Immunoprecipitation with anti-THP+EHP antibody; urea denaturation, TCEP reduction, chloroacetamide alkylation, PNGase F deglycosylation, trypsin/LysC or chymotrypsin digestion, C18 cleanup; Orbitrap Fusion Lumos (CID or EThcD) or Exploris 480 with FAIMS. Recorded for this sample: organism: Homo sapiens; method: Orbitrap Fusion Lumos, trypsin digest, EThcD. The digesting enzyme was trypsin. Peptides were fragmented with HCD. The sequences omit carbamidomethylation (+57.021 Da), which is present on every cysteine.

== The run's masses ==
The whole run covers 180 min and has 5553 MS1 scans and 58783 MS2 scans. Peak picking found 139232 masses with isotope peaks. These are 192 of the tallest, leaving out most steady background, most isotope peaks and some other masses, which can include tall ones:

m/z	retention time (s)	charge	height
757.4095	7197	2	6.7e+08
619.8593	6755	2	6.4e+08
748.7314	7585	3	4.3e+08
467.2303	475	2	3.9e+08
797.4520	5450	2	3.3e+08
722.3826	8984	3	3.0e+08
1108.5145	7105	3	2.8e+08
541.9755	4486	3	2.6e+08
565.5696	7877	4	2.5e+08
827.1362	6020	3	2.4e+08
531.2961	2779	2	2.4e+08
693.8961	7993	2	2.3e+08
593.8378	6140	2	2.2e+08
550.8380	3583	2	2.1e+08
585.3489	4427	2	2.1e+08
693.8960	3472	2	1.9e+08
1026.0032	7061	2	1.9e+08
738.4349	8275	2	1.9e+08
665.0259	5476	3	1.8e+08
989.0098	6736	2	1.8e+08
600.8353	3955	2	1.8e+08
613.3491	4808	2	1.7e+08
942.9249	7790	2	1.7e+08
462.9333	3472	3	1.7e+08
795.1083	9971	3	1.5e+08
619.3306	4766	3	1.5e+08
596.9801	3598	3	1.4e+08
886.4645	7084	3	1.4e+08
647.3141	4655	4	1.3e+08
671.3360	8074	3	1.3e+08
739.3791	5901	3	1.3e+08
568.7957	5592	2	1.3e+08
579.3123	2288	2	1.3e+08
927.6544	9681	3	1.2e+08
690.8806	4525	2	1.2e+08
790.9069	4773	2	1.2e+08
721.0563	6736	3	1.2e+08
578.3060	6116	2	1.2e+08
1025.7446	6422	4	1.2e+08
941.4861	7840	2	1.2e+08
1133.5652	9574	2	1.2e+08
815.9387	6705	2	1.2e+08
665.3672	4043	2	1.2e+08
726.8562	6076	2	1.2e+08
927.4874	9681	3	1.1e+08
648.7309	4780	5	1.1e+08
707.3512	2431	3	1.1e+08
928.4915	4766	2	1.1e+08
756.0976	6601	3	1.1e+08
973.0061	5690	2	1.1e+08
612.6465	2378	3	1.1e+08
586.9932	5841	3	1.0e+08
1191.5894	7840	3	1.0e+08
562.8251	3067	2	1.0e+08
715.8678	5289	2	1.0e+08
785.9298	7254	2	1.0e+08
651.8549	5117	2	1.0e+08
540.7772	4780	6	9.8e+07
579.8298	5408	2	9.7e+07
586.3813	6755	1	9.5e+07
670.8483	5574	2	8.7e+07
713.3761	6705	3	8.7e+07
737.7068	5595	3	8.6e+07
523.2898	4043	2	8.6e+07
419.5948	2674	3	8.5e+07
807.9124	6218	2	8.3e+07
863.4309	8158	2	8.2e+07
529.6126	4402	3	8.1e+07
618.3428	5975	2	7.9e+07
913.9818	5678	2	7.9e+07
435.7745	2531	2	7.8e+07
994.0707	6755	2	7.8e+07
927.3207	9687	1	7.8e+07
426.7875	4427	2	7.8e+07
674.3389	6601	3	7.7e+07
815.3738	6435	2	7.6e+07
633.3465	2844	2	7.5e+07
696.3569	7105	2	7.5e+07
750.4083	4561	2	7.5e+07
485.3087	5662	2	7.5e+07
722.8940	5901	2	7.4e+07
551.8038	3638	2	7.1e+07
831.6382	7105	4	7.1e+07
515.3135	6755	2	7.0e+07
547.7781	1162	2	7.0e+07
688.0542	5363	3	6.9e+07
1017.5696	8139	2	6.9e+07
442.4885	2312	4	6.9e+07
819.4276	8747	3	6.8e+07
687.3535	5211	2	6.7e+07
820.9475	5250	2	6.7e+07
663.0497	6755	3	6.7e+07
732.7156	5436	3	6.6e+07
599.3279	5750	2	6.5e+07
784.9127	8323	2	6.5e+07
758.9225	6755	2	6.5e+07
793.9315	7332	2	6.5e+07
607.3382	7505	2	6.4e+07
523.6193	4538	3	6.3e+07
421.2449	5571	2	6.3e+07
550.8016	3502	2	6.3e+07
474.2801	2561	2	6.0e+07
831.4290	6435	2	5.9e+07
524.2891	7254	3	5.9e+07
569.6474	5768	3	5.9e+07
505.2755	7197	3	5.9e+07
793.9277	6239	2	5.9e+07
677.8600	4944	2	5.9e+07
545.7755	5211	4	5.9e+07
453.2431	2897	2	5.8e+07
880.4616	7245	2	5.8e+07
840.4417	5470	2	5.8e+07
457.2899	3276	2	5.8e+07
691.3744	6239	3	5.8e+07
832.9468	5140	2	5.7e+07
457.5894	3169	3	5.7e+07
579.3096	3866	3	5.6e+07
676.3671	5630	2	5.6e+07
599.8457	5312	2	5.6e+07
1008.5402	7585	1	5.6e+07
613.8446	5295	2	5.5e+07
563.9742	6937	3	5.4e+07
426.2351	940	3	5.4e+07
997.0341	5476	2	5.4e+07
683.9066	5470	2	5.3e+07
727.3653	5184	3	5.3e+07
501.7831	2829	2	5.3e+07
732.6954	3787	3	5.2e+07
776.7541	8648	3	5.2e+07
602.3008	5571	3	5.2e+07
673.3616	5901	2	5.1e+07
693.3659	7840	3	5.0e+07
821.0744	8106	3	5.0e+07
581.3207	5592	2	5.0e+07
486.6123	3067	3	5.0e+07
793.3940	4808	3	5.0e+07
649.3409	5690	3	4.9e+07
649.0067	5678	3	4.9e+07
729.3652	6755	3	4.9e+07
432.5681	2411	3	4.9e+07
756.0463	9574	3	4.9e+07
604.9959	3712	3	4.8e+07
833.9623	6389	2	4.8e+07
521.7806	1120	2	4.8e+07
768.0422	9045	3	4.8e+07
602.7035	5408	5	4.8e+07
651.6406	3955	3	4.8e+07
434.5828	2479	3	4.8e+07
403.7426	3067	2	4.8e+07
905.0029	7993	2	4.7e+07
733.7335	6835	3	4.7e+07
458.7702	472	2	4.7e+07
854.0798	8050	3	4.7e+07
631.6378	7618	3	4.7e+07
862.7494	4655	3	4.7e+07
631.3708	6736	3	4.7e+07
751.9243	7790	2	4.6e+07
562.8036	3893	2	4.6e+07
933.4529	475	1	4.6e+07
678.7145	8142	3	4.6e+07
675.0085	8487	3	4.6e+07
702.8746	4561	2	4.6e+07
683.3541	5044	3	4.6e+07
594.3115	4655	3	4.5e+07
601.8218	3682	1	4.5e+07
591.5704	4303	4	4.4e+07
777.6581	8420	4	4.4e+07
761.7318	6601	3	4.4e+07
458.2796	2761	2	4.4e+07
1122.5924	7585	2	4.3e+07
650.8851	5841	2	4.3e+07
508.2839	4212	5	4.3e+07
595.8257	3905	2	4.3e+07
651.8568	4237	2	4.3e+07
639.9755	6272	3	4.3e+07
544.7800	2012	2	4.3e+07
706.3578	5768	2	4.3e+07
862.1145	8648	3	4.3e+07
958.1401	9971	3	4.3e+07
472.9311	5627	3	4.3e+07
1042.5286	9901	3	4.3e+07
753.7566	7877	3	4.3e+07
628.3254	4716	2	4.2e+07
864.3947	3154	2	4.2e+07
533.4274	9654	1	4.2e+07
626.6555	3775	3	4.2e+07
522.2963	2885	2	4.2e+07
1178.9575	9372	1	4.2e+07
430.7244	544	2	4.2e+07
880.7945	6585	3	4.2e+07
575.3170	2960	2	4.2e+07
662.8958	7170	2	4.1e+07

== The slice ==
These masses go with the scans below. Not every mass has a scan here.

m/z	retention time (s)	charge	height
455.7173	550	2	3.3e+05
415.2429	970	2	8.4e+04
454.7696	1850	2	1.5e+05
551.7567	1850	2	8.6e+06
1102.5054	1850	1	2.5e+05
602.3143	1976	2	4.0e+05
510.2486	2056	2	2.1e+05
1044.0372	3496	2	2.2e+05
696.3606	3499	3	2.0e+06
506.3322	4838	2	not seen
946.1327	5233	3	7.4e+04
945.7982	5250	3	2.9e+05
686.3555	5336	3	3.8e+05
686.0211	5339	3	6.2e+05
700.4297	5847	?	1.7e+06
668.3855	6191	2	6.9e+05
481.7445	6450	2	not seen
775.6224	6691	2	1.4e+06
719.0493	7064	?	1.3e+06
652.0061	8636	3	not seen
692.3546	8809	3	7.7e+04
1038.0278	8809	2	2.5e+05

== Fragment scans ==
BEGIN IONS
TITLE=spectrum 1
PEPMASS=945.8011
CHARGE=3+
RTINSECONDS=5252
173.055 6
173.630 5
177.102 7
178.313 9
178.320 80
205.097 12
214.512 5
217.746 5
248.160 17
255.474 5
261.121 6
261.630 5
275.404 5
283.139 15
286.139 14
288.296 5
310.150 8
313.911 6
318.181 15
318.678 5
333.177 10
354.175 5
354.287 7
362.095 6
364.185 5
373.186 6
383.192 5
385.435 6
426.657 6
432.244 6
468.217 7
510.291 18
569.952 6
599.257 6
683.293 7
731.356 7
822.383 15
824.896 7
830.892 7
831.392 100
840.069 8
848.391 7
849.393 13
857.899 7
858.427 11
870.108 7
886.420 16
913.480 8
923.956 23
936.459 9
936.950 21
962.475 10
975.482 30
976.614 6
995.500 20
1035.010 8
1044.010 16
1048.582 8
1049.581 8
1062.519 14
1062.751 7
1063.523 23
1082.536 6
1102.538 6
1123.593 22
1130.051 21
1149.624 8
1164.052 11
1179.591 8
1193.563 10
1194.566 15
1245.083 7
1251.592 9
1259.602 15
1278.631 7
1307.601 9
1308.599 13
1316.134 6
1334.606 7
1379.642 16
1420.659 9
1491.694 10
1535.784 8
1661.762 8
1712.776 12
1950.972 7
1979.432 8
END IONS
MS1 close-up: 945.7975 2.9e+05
Ranked matches:
  GFICVTAHPVGCEANVKEQIDYVTK [99%]
Fragment matches: 975.482: y17(2+), 1123.593: y9, 1130.051: y20(2+), 995.500: y8, 510.291: y4, 248.160: y2, 886.420: b8, 1044.010: y18(2+), 1259.602: y22(2+), 318.181: b3, 205.097: b2, 1712.776: b16, 858.427: a8, 840.069: y22(3+), 1179.591: y21(2+), 1035.010: y18-18(2+), 310.150: internal TAH, 731.356: b7-18, 848.391: b16-17(2+), 1245.083: b22(2+), 177.102: a2, 373.186: internal ICV, 1082.536: b10, 1316.134: y23(2+), 364.185: internal YVT

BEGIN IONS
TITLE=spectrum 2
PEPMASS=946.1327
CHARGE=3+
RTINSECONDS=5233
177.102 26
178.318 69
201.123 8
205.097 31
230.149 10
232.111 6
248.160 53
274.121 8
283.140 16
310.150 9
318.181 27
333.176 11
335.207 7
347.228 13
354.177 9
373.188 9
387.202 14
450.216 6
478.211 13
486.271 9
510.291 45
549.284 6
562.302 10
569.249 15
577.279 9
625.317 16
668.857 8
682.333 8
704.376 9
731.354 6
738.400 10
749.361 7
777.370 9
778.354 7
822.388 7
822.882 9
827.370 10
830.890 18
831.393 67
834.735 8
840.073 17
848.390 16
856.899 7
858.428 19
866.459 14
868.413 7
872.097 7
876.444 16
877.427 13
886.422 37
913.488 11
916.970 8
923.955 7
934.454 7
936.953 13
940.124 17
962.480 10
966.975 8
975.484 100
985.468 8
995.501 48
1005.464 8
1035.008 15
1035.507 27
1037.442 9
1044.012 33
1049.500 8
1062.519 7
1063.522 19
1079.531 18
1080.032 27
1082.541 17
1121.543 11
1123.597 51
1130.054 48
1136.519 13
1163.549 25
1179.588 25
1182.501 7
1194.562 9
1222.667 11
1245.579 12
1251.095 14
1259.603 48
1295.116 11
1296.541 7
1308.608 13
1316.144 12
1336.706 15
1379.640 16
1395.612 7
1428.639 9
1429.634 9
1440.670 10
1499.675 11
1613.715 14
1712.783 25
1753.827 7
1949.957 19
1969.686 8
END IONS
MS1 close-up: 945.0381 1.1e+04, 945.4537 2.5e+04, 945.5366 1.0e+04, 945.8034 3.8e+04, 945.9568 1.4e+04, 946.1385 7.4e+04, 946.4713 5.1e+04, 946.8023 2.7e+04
Ranked matches:
  GFICVTAHPVGCEANVKEQIDYVTK isolated at M+1 [99%]
Fragment matches: 975.484: y17(2+), 248.160: y2, 1123.597: y9, 1130.054: y20(2+), 995.501: y8, 1259.603: y22(2+), 510.291: y4, 886.422: b8, 1044.012: y18(2+), 205.097: b2, 1035.507: y18-17(2+), 318.181: b3, 1080.032: y19(2+)+i, 177.102: a2, 1163.549: b21(2+), 1712.783: b16, 1179.588: y21(2+), 858.428: a8, 1949.957: y17, 1079.531: y19(2+), 840.073: y22(3+), 940.124: prec-17(3+), 1082.541: b10, 625.317: y5, 848.390: b16-17(2+), 1035.008: y18-18(2+), 1336.706: y11, 866.459: y7, 1251.095: y22-17(2+), 1613.715: b15, 877.427: y15(2+), 347.228: y3, 478.211: b4, 1316.144: y23(2+), 1121.543: b11-18, 1222.667: y10, 1499.675: b14, 562.302: y9(2+), 230.149: y2-18, 738.400: y6, 1429.634: b13+i, 704.376: y12(2+), 310.150: internal TAH, 373.188: internal ICV, 1428.639: b13, 577.279: b5, 274.121: internal IC, 966.975: y17-17(2+), 985.468: b18(2+), 1049.500: b19(2+), 668.857: y11(2+), 201.123: internal VT, 868.413: b8-18, 749.361: b7, 1753.827: y15, 856.899: b16(2+), 450.216: a4, 731.354: b7-18, 549.284: a5

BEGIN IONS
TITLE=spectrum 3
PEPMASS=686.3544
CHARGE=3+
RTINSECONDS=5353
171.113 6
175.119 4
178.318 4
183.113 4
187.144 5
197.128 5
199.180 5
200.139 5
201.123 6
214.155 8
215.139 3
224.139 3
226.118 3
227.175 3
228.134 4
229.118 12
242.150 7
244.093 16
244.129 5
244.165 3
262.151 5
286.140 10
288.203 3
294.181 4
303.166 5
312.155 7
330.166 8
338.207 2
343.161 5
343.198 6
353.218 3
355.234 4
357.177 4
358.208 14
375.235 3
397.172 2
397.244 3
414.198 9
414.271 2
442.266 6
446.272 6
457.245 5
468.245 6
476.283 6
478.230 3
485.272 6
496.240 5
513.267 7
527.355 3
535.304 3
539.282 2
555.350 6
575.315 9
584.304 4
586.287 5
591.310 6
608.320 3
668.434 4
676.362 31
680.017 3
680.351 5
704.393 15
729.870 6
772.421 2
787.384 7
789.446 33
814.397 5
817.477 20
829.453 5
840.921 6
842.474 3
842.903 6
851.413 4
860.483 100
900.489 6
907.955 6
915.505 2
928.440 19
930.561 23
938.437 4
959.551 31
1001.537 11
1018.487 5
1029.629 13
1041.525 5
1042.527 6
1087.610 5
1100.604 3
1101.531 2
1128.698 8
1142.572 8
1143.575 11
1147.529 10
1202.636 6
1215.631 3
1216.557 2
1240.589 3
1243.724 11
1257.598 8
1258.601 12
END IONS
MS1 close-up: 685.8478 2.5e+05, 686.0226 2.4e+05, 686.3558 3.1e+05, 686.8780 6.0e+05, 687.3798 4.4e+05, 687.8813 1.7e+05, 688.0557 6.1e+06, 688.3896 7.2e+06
Ranked matches:
  QLLQDGWDVTATVRDPNK isolated at M+1 [99%]
Fragment matches: 358.208: y3, 1001.537: y9, 214.155: a2, 787.384: y14(2+), 242.150: b2, 900.489: y8, 842.903: y15-17(2+), 907.955: y16(2+), 729.870: y13(2+), 840.921: b15-18(2+), 829.453: y7, 244.129: y2-17, 680.351: prec-17(3+), 938.437: b8-18, 851.413: y15(2+), 355.234: b3, 680.017: prec-18(3+), 1215.631: y11, 608.320: y11(2+), 1100.604: y10, 224.139: b2-18, 338.207: b3-17

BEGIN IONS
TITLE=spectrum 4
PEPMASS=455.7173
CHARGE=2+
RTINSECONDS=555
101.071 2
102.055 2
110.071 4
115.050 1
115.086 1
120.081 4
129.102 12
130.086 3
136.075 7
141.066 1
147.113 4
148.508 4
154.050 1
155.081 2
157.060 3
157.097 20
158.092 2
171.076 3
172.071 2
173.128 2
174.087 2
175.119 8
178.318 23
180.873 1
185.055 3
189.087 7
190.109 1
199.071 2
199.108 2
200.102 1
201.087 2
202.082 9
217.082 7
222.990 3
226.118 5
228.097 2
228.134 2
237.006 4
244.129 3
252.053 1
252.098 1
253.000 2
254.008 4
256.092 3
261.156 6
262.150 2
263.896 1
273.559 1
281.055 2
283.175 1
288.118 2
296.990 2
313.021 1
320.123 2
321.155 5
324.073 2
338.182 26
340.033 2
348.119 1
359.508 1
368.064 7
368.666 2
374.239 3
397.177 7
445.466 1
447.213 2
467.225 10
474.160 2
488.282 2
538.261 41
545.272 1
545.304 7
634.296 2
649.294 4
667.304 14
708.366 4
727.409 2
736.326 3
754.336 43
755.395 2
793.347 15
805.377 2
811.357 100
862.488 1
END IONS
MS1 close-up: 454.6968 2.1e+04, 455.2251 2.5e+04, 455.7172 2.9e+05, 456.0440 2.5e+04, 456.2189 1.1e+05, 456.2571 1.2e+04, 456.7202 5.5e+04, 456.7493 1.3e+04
Ranked matches:
  VGSEAEYR [99%]
Fragment matches: 811.357: y7, 754.336: y6, 538.261: y4, 338.182: y2, 157.097: b2, 793.347: y7-18, 667.304: y5, 129.102: a2, 467.225: y3, 175.119: y1, 397.177: y7-18(2+), 217.082: internal SE, 136.075: immonium Y, 189.087: internal SE-28, 226.118: b3-18, 321.155: y2-17, 649.294: y5-18, 244.129: b3, 368.666: y6-18(2+), 158.092: y1-17, 199.071: internal SE-18, 102.055: immonium E, 288.118: internal SEA, 201.087: internal EA

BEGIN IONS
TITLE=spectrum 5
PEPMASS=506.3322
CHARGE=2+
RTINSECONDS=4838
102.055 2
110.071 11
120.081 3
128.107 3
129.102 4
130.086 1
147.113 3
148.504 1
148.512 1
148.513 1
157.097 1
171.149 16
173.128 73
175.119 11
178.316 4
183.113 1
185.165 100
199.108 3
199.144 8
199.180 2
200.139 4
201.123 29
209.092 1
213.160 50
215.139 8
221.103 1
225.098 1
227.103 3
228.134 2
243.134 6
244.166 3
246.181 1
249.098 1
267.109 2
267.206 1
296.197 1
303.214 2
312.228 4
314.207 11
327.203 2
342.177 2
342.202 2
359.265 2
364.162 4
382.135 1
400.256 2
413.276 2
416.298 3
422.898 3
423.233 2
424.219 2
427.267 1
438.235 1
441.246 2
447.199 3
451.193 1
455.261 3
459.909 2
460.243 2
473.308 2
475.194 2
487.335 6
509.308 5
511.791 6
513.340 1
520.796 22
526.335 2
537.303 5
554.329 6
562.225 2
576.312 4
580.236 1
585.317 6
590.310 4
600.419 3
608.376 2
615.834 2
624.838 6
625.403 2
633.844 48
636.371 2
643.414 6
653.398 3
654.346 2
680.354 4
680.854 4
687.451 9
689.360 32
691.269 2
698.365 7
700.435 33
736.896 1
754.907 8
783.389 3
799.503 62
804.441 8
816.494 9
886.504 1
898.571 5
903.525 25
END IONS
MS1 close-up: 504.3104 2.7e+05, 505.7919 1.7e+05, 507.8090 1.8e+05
Ranked matches:
  LVVGGLNLVK [99%]
Fragment matches: 185.165: a2, 799.503: y8, 213.160: b2, 700.435: y7, 643.414: y6, 898.571: y9, 312.228: b3, 129.102: y1-18, 653.398: b7, 147.113: y1, 228.134: internal GGL, 473.308: y4, 400.256: y8(2+), 625.403: a7, 359.265: y3, 327.203: internal NLV, 636.371: b7-17, 342.177: internal GGLN, 130.086: y1-17, 246.181: y2
Probable second peptide in the scan: SILVVIEPEHSESLALKR (4+, m/z 505.79): 175.119: y1, 201.123: b2, 303.214: y2, 314.207: b3, 413.276: b4, 416.298: y3, 487.335: y4, 600.419: y5, 687.451: y6, 816.494: y7, 903.525: y8

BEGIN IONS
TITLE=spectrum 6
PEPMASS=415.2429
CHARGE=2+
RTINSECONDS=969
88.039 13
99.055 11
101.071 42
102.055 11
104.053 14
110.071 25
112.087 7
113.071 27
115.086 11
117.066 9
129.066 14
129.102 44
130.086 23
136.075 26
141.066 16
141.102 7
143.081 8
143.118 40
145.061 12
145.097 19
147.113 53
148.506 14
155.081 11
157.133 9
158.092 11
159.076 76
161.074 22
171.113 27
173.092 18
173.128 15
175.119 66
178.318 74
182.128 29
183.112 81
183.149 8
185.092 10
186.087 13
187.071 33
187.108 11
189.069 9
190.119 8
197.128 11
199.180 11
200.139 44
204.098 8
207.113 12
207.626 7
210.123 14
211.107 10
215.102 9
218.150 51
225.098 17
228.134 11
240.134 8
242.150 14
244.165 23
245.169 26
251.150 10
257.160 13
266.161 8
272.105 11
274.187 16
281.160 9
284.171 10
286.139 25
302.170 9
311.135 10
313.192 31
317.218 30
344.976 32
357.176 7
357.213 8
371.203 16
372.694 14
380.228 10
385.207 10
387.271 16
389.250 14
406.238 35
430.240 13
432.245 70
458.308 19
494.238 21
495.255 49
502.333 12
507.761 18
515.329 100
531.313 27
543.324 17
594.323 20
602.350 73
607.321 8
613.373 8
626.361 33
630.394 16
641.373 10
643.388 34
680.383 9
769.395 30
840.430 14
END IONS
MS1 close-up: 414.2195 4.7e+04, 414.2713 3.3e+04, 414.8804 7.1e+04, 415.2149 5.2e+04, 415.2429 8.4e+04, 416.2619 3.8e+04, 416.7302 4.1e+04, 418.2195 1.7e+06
Ranked matches:
  QVAVDVAK [99%]
Fragment matches: 602.350: y6, 432.245: y4, 147.113: y1, 218.150: y2, 495.255: b5-18, 200.139: a2, 129.102: y1-18, 101.071: a1, 406.238: prec-18(2+), 317.218: y3, 531.313: y5, 286.139: internal AVD, 130.086: y1-17, 594.323: b6-18, 210.123: b2-18, 88.039: immonium D, 228.134: b2, 385.207: internal VAVD, 380.228: b4-18, 211.107: b2-17, 281.160: b3-18, 266.161: y5(2+)

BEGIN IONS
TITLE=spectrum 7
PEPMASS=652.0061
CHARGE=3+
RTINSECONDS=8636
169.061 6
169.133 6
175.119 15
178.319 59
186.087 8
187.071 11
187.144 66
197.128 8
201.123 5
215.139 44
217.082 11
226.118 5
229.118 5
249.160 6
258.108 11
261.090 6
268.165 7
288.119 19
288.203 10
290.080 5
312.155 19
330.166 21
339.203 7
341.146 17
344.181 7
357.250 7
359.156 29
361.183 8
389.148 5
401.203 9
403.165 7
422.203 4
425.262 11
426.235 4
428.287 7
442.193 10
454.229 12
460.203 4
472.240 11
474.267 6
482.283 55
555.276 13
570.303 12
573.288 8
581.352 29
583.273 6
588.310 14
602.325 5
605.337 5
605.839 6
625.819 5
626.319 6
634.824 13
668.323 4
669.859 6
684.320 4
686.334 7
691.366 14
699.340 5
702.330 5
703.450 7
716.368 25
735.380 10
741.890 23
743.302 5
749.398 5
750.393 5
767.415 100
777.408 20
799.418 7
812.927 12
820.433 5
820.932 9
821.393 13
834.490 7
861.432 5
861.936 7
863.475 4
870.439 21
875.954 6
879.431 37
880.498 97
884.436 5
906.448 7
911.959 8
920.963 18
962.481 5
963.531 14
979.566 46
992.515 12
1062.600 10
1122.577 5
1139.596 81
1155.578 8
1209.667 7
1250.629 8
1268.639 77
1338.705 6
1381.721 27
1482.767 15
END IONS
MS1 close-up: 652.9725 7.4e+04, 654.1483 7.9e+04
Ranked matches:
  ITDAATLECVIDAVGHLR [99%]
Fragment matches: 767.415: y7, 880.498: y8, 1139.596: y10, 1268.639: y11, 187.144: a2, 482.283: y4, 979.566: y9, 215.139: b2, 359.156: internal TDAA, 581.352: y5, 1381.721: y12, 741.890: y13(2+), 870.439: y16(2+), 330.166: b3, 777.408: y14(2+), 288.119: internal TDA, 312.155: b3-18, 920.963: y17(2+), 175.119: y1, 1482.767: y13, 691.366: y12(2+), 634.824: y11(2+), 555.276: b6-18, 454.229: b5-18, 570.303: y10(2+), 812.927: y15(2+), 472.240: b5, 217.082: internal TD, 187.071: internal DA, 425.262: y3, 258.108: internal DAA, 288.203: y2, 401.203: b4, 573.288: b6, 197.128: b2-18, 911.959: y17-18(2+), 1250.629: y11-18, 403.165: internal LEC, 344.181: internal TLE, 861.936: y16-18(2+)+i, 626.319: y11-18(2+)+i, 229.118: internal ID, 861.432: y16-18(2+), 750.393: y7-17, 201.123: internal ID-28, 389.148: internal ECV, 290.080: internal EC, 1122.577: y10-17, 625.819: y11-18(2+), 749.398: y7-18, 863.475: y8-17

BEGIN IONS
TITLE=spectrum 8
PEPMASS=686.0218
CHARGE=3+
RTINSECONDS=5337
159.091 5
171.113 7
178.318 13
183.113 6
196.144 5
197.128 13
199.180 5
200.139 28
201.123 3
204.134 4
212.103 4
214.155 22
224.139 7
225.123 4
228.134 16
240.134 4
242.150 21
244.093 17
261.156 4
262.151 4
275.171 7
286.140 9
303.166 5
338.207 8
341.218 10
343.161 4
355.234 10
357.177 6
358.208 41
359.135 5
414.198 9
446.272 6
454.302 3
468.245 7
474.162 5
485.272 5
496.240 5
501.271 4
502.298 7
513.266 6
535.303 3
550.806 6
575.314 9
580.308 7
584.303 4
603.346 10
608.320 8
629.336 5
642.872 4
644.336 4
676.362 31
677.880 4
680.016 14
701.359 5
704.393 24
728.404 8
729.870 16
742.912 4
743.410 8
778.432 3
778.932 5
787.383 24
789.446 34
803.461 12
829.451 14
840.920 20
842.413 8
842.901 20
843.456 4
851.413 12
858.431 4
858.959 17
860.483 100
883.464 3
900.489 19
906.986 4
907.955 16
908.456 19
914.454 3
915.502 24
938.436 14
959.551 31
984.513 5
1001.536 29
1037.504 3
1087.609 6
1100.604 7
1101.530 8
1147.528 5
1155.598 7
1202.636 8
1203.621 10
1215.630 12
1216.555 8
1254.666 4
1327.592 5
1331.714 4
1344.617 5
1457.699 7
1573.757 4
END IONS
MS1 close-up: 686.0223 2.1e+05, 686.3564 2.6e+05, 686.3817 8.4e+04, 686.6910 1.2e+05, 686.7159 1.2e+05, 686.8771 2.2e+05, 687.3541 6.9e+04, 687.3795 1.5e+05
Ranked matches:
  QLLQDGWDVTATVRDPNK [99%]
Fragment matches: 358.208: y3, 1001.536: y9, 787.383: y14(2+), 214.155: a2, 242.150: b2, 842.901: y15-17(2+), 840.920: b15-18(2+), 908.456: y16(2+)+i, 900.489: y8, 729.870: y13(2+), 907.955: y16(2+), 680.016: prec-18(3+), 829.451: y7, 938.436: b8-18, 851.413: y15(2+), 1215.630: y11, 355.234: b3, 842.413: y15-18(2+), 608.320: y11(2+), 338.207: b3-17, 728.404: y6, 1100.604: y10, 580.308: b5-18, 224.139: b2-18, 550.806: y10(2+), 357.177: internal LQD, 159.091: immonium W, 474.162: internal DGWD, 629.336: y5, 984.513: y9-17, 359.135: internal DGW, 701.359: y12(2+), 501.271: y9(2+), 1573.757: y14, 261.156: y2, 225.123: b2-17, 1037.504: b9-18, 883.464: y8-17
Probable second peptide in the scan: GLDQVALTEAISR (2+, m/z 686.88): 171.113: b2, 262.151: y2, 286.140: b3, 414.198: b4, 446.272: y4, 513.266: b5, 575.314: y5, 584.303: b6, 676.362: y6, 789.446: y7, 860.483: y8, 959.551: y9, 1087.609: y10, 1202.636: y11

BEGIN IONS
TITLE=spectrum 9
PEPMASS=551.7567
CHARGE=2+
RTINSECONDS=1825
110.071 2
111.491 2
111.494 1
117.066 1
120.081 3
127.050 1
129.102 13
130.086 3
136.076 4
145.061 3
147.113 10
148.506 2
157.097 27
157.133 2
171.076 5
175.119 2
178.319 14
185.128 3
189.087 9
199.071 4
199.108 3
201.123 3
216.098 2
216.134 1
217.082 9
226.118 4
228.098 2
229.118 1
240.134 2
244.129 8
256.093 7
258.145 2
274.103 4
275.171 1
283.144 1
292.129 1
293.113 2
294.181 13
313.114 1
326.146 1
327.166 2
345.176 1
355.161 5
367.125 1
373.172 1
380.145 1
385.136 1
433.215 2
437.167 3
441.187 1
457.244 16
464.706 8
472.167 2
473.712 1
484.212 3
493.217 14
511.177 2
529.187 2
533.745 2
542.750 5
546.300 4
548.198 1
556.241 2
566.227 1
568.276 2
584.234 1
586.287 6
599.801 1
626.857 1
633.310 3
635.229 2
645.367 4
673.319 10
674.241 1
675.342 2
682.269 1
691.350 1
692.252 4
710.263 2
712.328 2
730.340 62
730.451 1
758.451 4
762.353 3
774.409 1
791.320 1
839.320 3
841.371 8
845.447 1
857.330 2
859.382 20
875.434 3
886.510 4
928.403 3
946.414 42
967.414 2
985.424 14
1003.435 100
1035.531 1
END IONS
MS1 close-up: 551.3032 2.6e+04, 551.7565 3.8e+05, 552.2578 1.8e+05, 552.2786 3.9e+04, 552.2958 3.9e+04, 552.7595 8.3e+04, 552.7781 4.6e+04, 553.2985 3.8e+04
Ranked matches:
  VGSEGSEYFK [99%]
Fragment matches: 1003.435: y9, 730.340: y6, 946.414: y8, 157.097: b2, 859.382: y7, 457.244: y3, 985.424: y9-18, 493.217: y9-18(2+), 294.181: y2, 129.102: a2, 673.319: y5, 147.113: y1, 217.082: internal SE, 189.087: internal SE-28, 244.129: b3, 841.371: y7-18, 464.706: y8-18(2+), 256.093: internal GSE-18, 586.287: y4, 542.750: prec-18(2+), 355.161: b4-18, 274.103: internal GSE, 199.071: internal SE-18, 226.118: b3-18, 136.076: immonium Y, 145.061: internal GS, 928.403: y8-18, 120.081: immonium F, 130.086: y1-17, 437.167: internal GSEY, 293.113: internal EY, 568.276: y4-18, 712.328: y6-18, 345.176: a4, 380.145: internal SEY, 373.172: b4, 216.134: a3, 117.066: internal GS-28, 127.050: internal GS-18, 473.712: y8(2+), 791.320: b8-18

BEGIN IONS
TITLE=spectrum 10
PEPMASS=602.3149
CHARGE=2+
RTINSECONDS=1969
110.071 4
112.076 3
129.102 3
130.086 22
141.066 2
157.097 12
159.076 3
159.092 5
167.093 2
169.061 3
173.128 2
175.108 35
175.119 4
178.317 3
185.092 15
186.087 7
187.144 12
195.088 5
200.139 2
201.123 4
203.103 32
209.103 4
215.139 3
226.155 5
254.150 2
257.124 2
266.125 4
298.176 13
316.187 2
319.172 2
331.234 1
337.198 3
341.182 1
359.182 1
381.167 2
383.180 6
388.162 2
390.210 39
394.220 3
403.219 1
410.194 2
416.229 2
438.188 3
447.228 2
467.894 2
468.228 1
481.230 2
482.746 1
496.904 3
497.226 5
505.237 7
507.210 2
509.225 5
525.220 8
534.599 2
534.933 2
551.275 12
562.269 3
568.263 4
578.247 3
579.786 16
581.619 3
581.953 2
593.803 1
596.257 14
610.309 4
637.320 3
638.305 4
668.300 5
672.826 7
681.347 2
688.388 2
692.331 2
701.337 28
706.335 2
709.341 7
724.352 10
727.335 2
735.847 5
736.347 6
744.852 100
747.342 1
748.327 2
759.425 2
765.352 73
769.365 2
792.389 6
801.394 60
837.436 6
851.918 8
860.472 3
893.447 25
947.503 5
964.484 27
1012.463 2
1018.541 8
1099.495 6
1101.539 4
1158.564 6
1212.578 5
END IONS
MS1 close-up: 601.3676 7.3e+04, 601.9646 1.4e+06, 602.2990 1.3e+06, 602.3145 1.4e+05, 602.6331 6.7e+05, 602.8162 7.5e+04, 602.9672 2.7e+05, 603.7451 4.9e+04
Ranked matches:
  GQASTAEEVLAK [90%]
Fragment matches: 130.086: y1-17, 1018.541: y10, 186.087: b2, 947.503: y9, 201.123: y2-17, 129.102: y1-18, 860.472: y8, 169.061: b2-17, 759.425: y7, 257.124: b3, 688.388: y6, 200.139: y2-18, 593.803: prec-17(2+), 331.234: y3

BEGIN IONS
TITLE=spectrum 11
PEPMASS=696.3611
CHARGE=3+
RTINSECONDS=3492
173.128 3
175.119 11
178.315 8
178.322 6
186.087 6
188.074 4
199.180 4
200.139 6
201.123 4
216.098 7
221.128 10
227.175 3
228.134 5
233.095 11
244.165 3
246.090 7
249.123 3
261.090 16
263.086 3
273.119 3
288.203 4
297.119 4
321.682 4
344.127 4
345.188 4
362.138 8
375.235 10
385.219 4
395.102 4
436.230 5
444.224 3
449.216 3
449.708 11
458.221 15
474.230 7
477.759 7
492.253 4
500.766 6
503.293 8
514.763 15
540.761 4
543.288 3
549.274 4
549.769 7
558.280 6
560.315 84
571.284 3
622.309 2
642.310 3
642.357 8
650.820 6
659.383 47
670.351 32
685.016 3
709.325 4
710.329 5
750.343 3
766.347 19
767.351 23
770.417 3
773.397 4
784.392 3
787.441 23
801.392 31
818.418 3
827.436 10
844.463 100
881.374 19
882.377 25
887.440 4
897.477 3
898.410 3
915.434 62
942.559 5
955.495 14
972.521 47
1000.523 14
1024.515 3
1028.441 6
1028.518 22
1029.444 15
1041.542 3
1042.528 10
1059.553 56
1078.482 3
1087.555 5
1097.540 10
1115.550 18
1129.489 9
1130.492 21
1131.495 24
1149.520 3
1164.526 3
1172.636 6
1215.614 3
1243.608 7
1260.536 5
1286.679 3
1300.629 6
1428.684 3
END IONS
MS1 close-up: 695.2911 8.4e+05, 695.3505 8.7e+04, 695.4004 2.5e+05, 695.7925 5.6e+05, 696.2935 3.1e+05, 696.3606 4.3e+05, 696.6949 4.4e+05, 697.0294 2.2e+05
Ranked matches:
  TSREPVMNLSQGQVGQSLR [99%]
Fragment matches: 844.463: y8, 560.315: y5, 915.434: b8, 1059.553: y10, 972.521: y9, 659.383: y6, 670.351: b6, 801.392: b7, 787.441: y7, 1028.518: b9, 1115.550: b10, 458.221: b8(2+), 514.763: b9(2+), 1000.523: a9, 955.495: y9-17, 449.708: b8-17(2+), 175.119: y1, 375.235: y3, 827.436: y8-17, 1097.540: b10-18, 1042.528: y10-17, 642.357: y6-17, 503.293: y4, 477.759: y9-18(2+), 216.098: internal SQ, 549.769: b10-17(2+), 246.090: internal MN, 474.230: b4, 1243.608: b11, 200.139: internal NL-28, 186.087: internal QG, 650.820: b12(2+), 1300.629: b12, 1172.636: y11, 558.280: b10(2+), 228.134: internal NL, 1087.555: a10, 549.274: b10-18(2+), 773.397: a7, 288.203: y2, 201.123: internal LS, 385.219: y7-18(2+), 321.682: y6-17(2+), 887.440: a8, 345.188: b3, 1286.679: y12, 1041.542: y10-18, 1428.684: b13, 543.288: y5-17, 642.310: b12-17(2+), 273.119: internal SQG, 571.284: b5, 449.216: b8-18(2+), 1215.614: a11, 898.410: b8-17, 770.417: y7-17, 173.128: internal LS-28, 622.309: b11(2+)

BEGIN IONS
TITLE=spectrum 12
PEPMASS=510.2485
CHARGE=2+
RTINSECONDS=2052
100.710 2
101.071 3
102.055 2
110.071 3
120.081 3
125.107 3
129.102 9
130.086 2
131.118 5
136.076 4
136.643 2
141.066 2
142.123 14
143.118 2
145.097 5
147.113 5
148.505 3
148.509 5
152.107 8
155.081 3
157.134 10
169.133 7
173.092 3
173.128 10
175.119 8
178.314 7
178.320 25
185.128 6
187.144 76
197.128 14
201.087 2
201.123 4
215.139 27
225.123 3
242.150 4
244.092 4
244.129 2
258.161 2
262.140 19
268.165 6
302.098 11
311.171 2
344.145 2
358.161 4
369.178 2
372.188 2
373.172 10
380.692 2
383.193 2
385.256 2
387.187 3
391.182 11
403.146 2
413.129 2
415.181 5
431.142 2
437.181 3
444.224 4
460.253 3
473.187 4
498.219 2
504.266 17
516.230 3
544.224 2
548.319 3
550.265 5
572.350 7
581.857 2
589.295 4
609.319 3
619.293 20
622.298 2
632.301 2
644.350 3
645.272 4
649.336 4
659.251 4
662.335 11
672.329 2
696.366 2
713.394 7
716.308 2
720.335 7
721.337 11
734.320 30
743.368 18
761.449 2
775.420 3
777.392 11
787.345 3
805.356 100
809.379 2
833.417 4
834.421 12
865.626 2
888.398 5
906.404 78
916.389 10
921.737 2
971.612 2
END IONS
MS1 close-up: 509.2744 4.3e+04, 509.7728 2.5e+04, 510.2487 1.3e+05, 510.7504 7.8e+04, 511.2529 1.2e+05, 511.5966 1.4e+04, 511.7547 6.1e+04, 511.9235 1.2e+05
Ranked matches:
  LTADDLEDK [99%]
Fragment matches: 805.356: y7, 906.404: y8, 187.144: a2, 734.320: y6, 215.139: b2, 619.293: y5, 262.140: y2, 504.266: y4, 197.128: b2-18, 302.098: internal ADD, 391.182: y3, 373.172: y3-18, 129.102: y1-18, 268.165: b3-18, 415.181: internal ADDL, 147.113: y1, 888.398: y8-18, 145.097: internal TA-28, 358.161: internal DLE, 473.187: internal DDLE, 173.092: internal TA, 155.081: internal TA-18, 516.230: b5, 787.345: y7-18, 130.086: y1-17, 383.193: b4-18, 403.146: internal TADD, 344.145: internal DDL, 498.219: b5-18, 716.308: y6-18, 102.055: immonium E, 244.129: y2-18

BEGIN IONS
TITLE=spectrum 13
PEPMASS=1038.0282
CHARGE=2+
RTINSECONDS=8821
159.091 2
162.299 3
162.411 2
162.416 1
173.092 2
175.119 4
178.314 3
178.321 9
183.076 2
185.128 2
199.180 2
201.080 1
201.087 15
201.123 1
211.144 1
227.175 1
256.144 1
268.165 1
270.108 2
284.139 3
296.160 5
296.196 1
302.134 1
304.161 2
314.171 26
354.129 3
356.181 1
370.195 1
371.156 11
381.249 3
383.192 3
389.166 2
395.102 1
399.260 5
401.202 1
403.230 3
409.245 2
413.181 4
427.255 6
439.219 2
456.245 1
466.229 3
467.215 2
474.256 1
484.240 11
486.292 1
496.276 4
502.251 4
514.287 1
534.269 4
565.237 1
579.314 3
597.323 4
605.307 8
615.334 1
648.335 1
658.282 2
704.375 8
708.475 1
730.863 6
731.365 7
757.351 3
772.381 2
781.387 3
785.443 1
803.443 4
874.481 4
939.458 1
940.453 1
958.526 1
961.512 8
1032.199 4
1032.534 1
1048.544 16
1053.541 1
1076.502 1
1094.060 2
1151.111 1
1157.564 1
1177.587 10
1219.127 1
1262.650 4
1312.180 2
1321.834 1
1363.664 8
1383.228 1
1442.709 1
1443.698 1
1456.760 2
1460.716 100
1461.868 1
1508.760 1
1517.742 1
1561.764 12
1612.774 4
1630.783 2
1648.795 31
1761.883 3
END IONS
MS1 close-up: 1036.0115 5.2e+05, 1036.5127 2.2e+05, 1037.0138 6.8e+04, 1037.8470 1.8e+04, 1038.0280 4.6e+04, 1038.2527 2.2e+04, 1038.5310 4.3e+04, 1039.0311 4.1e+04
Ranked matches:
  EALISTPWESSAVVAMVER [99%]
Fragment matches: 1460.716: y13, 1648.795: y15, 314.171: b3, 1048.544: y10, 201.087: b2, 1561.764: y14, 1177.587: y11, 605.307: y5, 704.375: y6, 961.512: y9, 1363.664: y12, 731.365: y13(2+)+i, 730.863: y13(2+), 427.255: b4, 296.160: b3-18, 399.260: a4, 803.443: y7, 874.481: y8, 175.119: y1, 597.323: b6-18, 413.181: internal PWE, 534.269: y4, 496.276: b5-18, 284.139: internal PW, 1761.883: y16, 403.230: y3, 781.387: y14(2+), 409.245: b4-18, 183.076: b2-18, 304.161: y2, 1630.783: y15-18, 658.282: internal PWESSA, 173.092: a2, 185.128: internal AL, 772.381: y14-18(2+), 159.091: immonium W, 199.180: internal LI-28, 201.123: internal IS, 1443.698: y13-17, 1442.709: y13-18, 615.334: b6, 227.175: internal LI, 256.144: internal PW-28, 514.287: b5, 486.292: a5

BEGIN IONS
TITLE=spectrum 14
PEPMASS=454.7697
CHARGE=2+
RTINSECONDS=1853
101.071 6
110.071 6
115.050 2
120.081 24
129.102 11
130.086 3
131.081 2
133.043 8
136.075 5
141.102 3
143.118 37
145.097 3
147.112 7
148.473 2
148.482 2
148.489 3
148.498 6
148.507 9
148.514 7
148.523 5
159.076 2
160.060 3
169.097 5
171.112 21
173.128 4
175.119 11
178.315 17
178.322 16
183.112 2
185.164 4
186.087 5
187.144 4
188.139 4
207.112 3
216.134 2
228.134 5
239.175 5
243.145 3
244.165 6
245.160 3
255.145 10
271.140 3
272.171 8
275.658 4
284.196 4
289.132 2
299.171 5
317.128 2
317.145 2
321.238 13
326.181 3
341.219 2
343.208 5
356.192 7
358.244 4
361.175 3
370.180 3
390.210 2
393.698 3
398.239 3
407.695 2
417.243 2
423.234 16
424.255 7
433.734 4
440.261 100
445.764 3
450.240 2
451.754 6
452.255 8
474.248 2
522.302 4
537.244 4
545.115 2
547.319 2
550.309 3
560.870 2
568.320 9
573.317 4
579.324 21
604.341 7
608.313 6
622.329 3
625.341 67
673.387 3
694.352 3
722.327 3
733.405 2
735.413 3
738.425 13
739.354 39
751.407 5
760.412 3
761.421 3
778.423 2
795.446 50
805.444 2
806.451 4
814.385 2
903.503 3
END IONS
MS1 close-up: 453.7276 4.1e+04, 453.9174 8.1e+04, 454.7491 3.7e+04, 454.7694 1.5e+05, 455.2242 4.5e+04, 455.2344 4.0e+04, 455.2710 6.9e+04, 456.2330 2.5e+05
Ranked matches:
  LGLGQPAPR [99%]
Fragment matches: 440.261: y4, 625.341: y6, 795.446: y8, 143.118: a2, 171.112: b2, 423.234: y4-17, 738.425: y7, 175.119: y1, 255.145: y2-17, 568.320: y5, 272.171: y2, 356.192: internal GLGQ, 101.071: immonium Q, 608.313: y6-17, 186.087: internal GQ, 343.208: y3, 299.171: internal LGQ, 228.134: internal GLG, 169.097: internal PA, 284.196: b3, 141.102: internal PA-28, 445.764: prec-18(2+), 326.181: y3-17, 778.423: y8-17, 341.219: b4

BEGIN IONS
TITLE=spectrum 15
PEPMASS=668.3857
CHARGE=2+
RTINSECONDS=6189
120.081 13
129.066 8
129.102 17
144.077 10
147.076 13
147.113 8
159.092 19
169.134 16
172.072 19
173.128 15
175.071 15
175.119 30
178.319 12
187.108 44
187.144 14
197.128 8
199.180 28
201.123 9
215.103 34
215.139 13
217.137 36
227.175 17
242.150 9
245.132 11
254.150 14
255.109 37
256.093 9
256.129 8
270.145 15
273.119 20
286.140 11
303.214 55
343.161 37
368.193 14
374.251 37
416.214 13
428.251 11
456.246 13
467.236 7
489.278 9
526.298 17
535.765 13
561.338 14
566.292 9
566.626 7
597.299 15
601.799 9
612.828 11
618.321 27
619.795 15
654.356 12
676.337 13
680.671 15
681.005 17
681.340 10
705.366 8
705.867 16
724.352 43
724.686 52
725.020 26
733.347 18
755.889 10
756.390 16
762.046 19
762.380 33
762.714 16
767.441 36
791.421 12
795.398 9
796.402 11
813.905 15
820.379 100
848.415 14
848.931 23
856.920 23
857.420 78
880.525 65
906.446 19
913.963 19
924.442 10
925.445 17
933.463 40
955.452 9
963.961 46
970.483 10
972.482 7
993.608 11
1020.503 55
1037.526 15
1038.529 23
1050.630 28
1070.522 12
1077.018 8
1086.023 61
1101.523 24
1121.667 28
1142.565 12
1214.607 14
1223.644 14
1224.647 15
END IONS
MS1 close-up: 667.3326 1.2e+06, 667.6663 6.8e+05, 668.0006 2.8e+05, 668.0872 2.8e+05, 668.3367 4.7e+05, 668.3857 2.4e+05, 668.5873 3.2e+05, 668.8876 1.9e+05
Ranked matches:
  DVAGIIIQHLEK [50%]
  DVAGIIIQHIEK [50%]
Leucine and isoleucine cannot be told apart here.
Fragment matches, taking the likeliest candidate: 880.525: y7, 187.108: a2, 343.161: b4, 767.441: y6, 215.103: b2, 1050.630: y9, 1121.667: y10, 129.102: y1-18, 526.298: y4, 561.338: y10(2+), 456.246: b5, 654.356: y5, 428.251: a5, 286.140: b3, 993.608: y8, 147.113: y1
Probable second peptide in the scan: NGTLIMIDDDRILEHLSDEDKAR (4+, m/z 668.09): 172.072: b2, 175.119: y1, 273.119: b3, 374.251: y3, 489.278: y4, 618.321: y5, 733.347: y6, 820.379: y7, 933.463: y8, 1070.522: y9

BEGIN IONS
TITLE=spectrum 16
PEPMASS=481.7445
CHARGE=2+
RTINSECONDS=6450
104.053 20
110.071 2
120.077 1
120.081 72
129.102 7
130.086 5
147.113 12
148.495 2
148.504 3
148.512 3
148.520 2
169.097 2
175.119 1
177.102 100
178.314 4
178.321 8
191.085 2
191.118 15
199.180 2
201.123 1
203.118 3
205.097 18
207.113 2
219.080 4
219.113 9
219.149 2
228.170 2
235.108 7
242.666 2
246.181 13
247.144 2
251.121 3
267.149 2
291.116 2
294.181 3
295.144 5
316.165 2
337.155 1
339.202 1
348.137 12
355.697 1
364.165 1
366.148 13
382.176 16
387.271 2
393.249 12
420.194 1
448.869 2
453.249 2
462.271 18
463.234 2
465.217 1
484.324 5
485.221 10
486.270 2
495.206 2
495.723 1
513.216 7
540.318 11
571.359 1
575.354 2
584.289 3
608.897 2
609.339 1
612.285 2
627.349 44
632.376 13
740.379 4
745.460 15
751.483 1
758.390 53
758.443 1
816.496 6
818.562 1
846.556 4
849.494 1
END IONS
Ranked matches:
  GFMSFFVK [99%]
Fragment matches: 177.102: a2, 120.081: immonium F, 758.390: y6, 627.349: y5, 104.053: immonium M, 205.097: b2, 382.176: internal SFF, 366.148: internal FMS, 246.181: y2, 348.137: internal FMS-18, 147.113: y1, 393.249: y3, 540.318: y4, 513.216: internal FMSF, 235.108: internal SF, 129.102: y1-18, 295.144: internal FF, 130.086: y1-17, 219.080: internal MS, 740.379: y6-18, 228.170: y2-18, 207.113: internal SF-28, 219.149: internal FV-28, 267.149: internal FF-28, 247.144: internal FV, 191.085: internal MS-28, 364.165: internal SFF-18, 609.339: y5-18

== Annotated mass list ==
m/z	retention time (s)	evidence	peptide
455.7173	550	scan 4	VGSEAEYR
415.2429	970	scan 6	QVAVDVAK
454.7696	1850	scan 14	LGLGQPAPR
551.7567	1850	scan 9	VGSEGSEYFK
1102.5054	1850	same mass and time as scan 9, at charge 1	VGSEGSEYFK
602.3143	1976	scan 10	GQASTAEEVLAK
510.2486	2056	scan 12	LTADDLEDK
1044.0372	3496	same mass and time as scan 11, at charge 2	TSREPVMNLSQGQVGQSLR
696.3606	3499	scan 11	TSREPVMNLSQGQVGQSLR
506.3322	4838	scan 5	LVVGGLNLVK
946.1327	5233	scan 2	GFICVTAHPVGCEANVKEQIDYVTK isolated at M+1
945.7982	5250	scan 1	GFICVTAHPVGCEANVKEQIDYVTK
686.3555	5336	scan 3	QLLQDGWDVTATVRDPNK isolated at M+1
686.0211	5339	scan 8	QLLQDGWDVTATVRDPNK
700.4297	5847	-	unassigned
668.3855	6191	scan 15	DVAGIIIQHLEK (I or L uncertain)
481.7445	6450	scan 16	GFMSFFVK
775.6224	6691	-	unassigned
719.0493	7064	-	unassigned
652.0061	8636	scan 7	ITDAATLECVIDAVGHLR
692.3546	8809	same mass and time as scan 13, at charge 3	EALISTPWESSAVVAMVER
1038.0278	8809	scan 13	EALISTPWESSAVVAMVER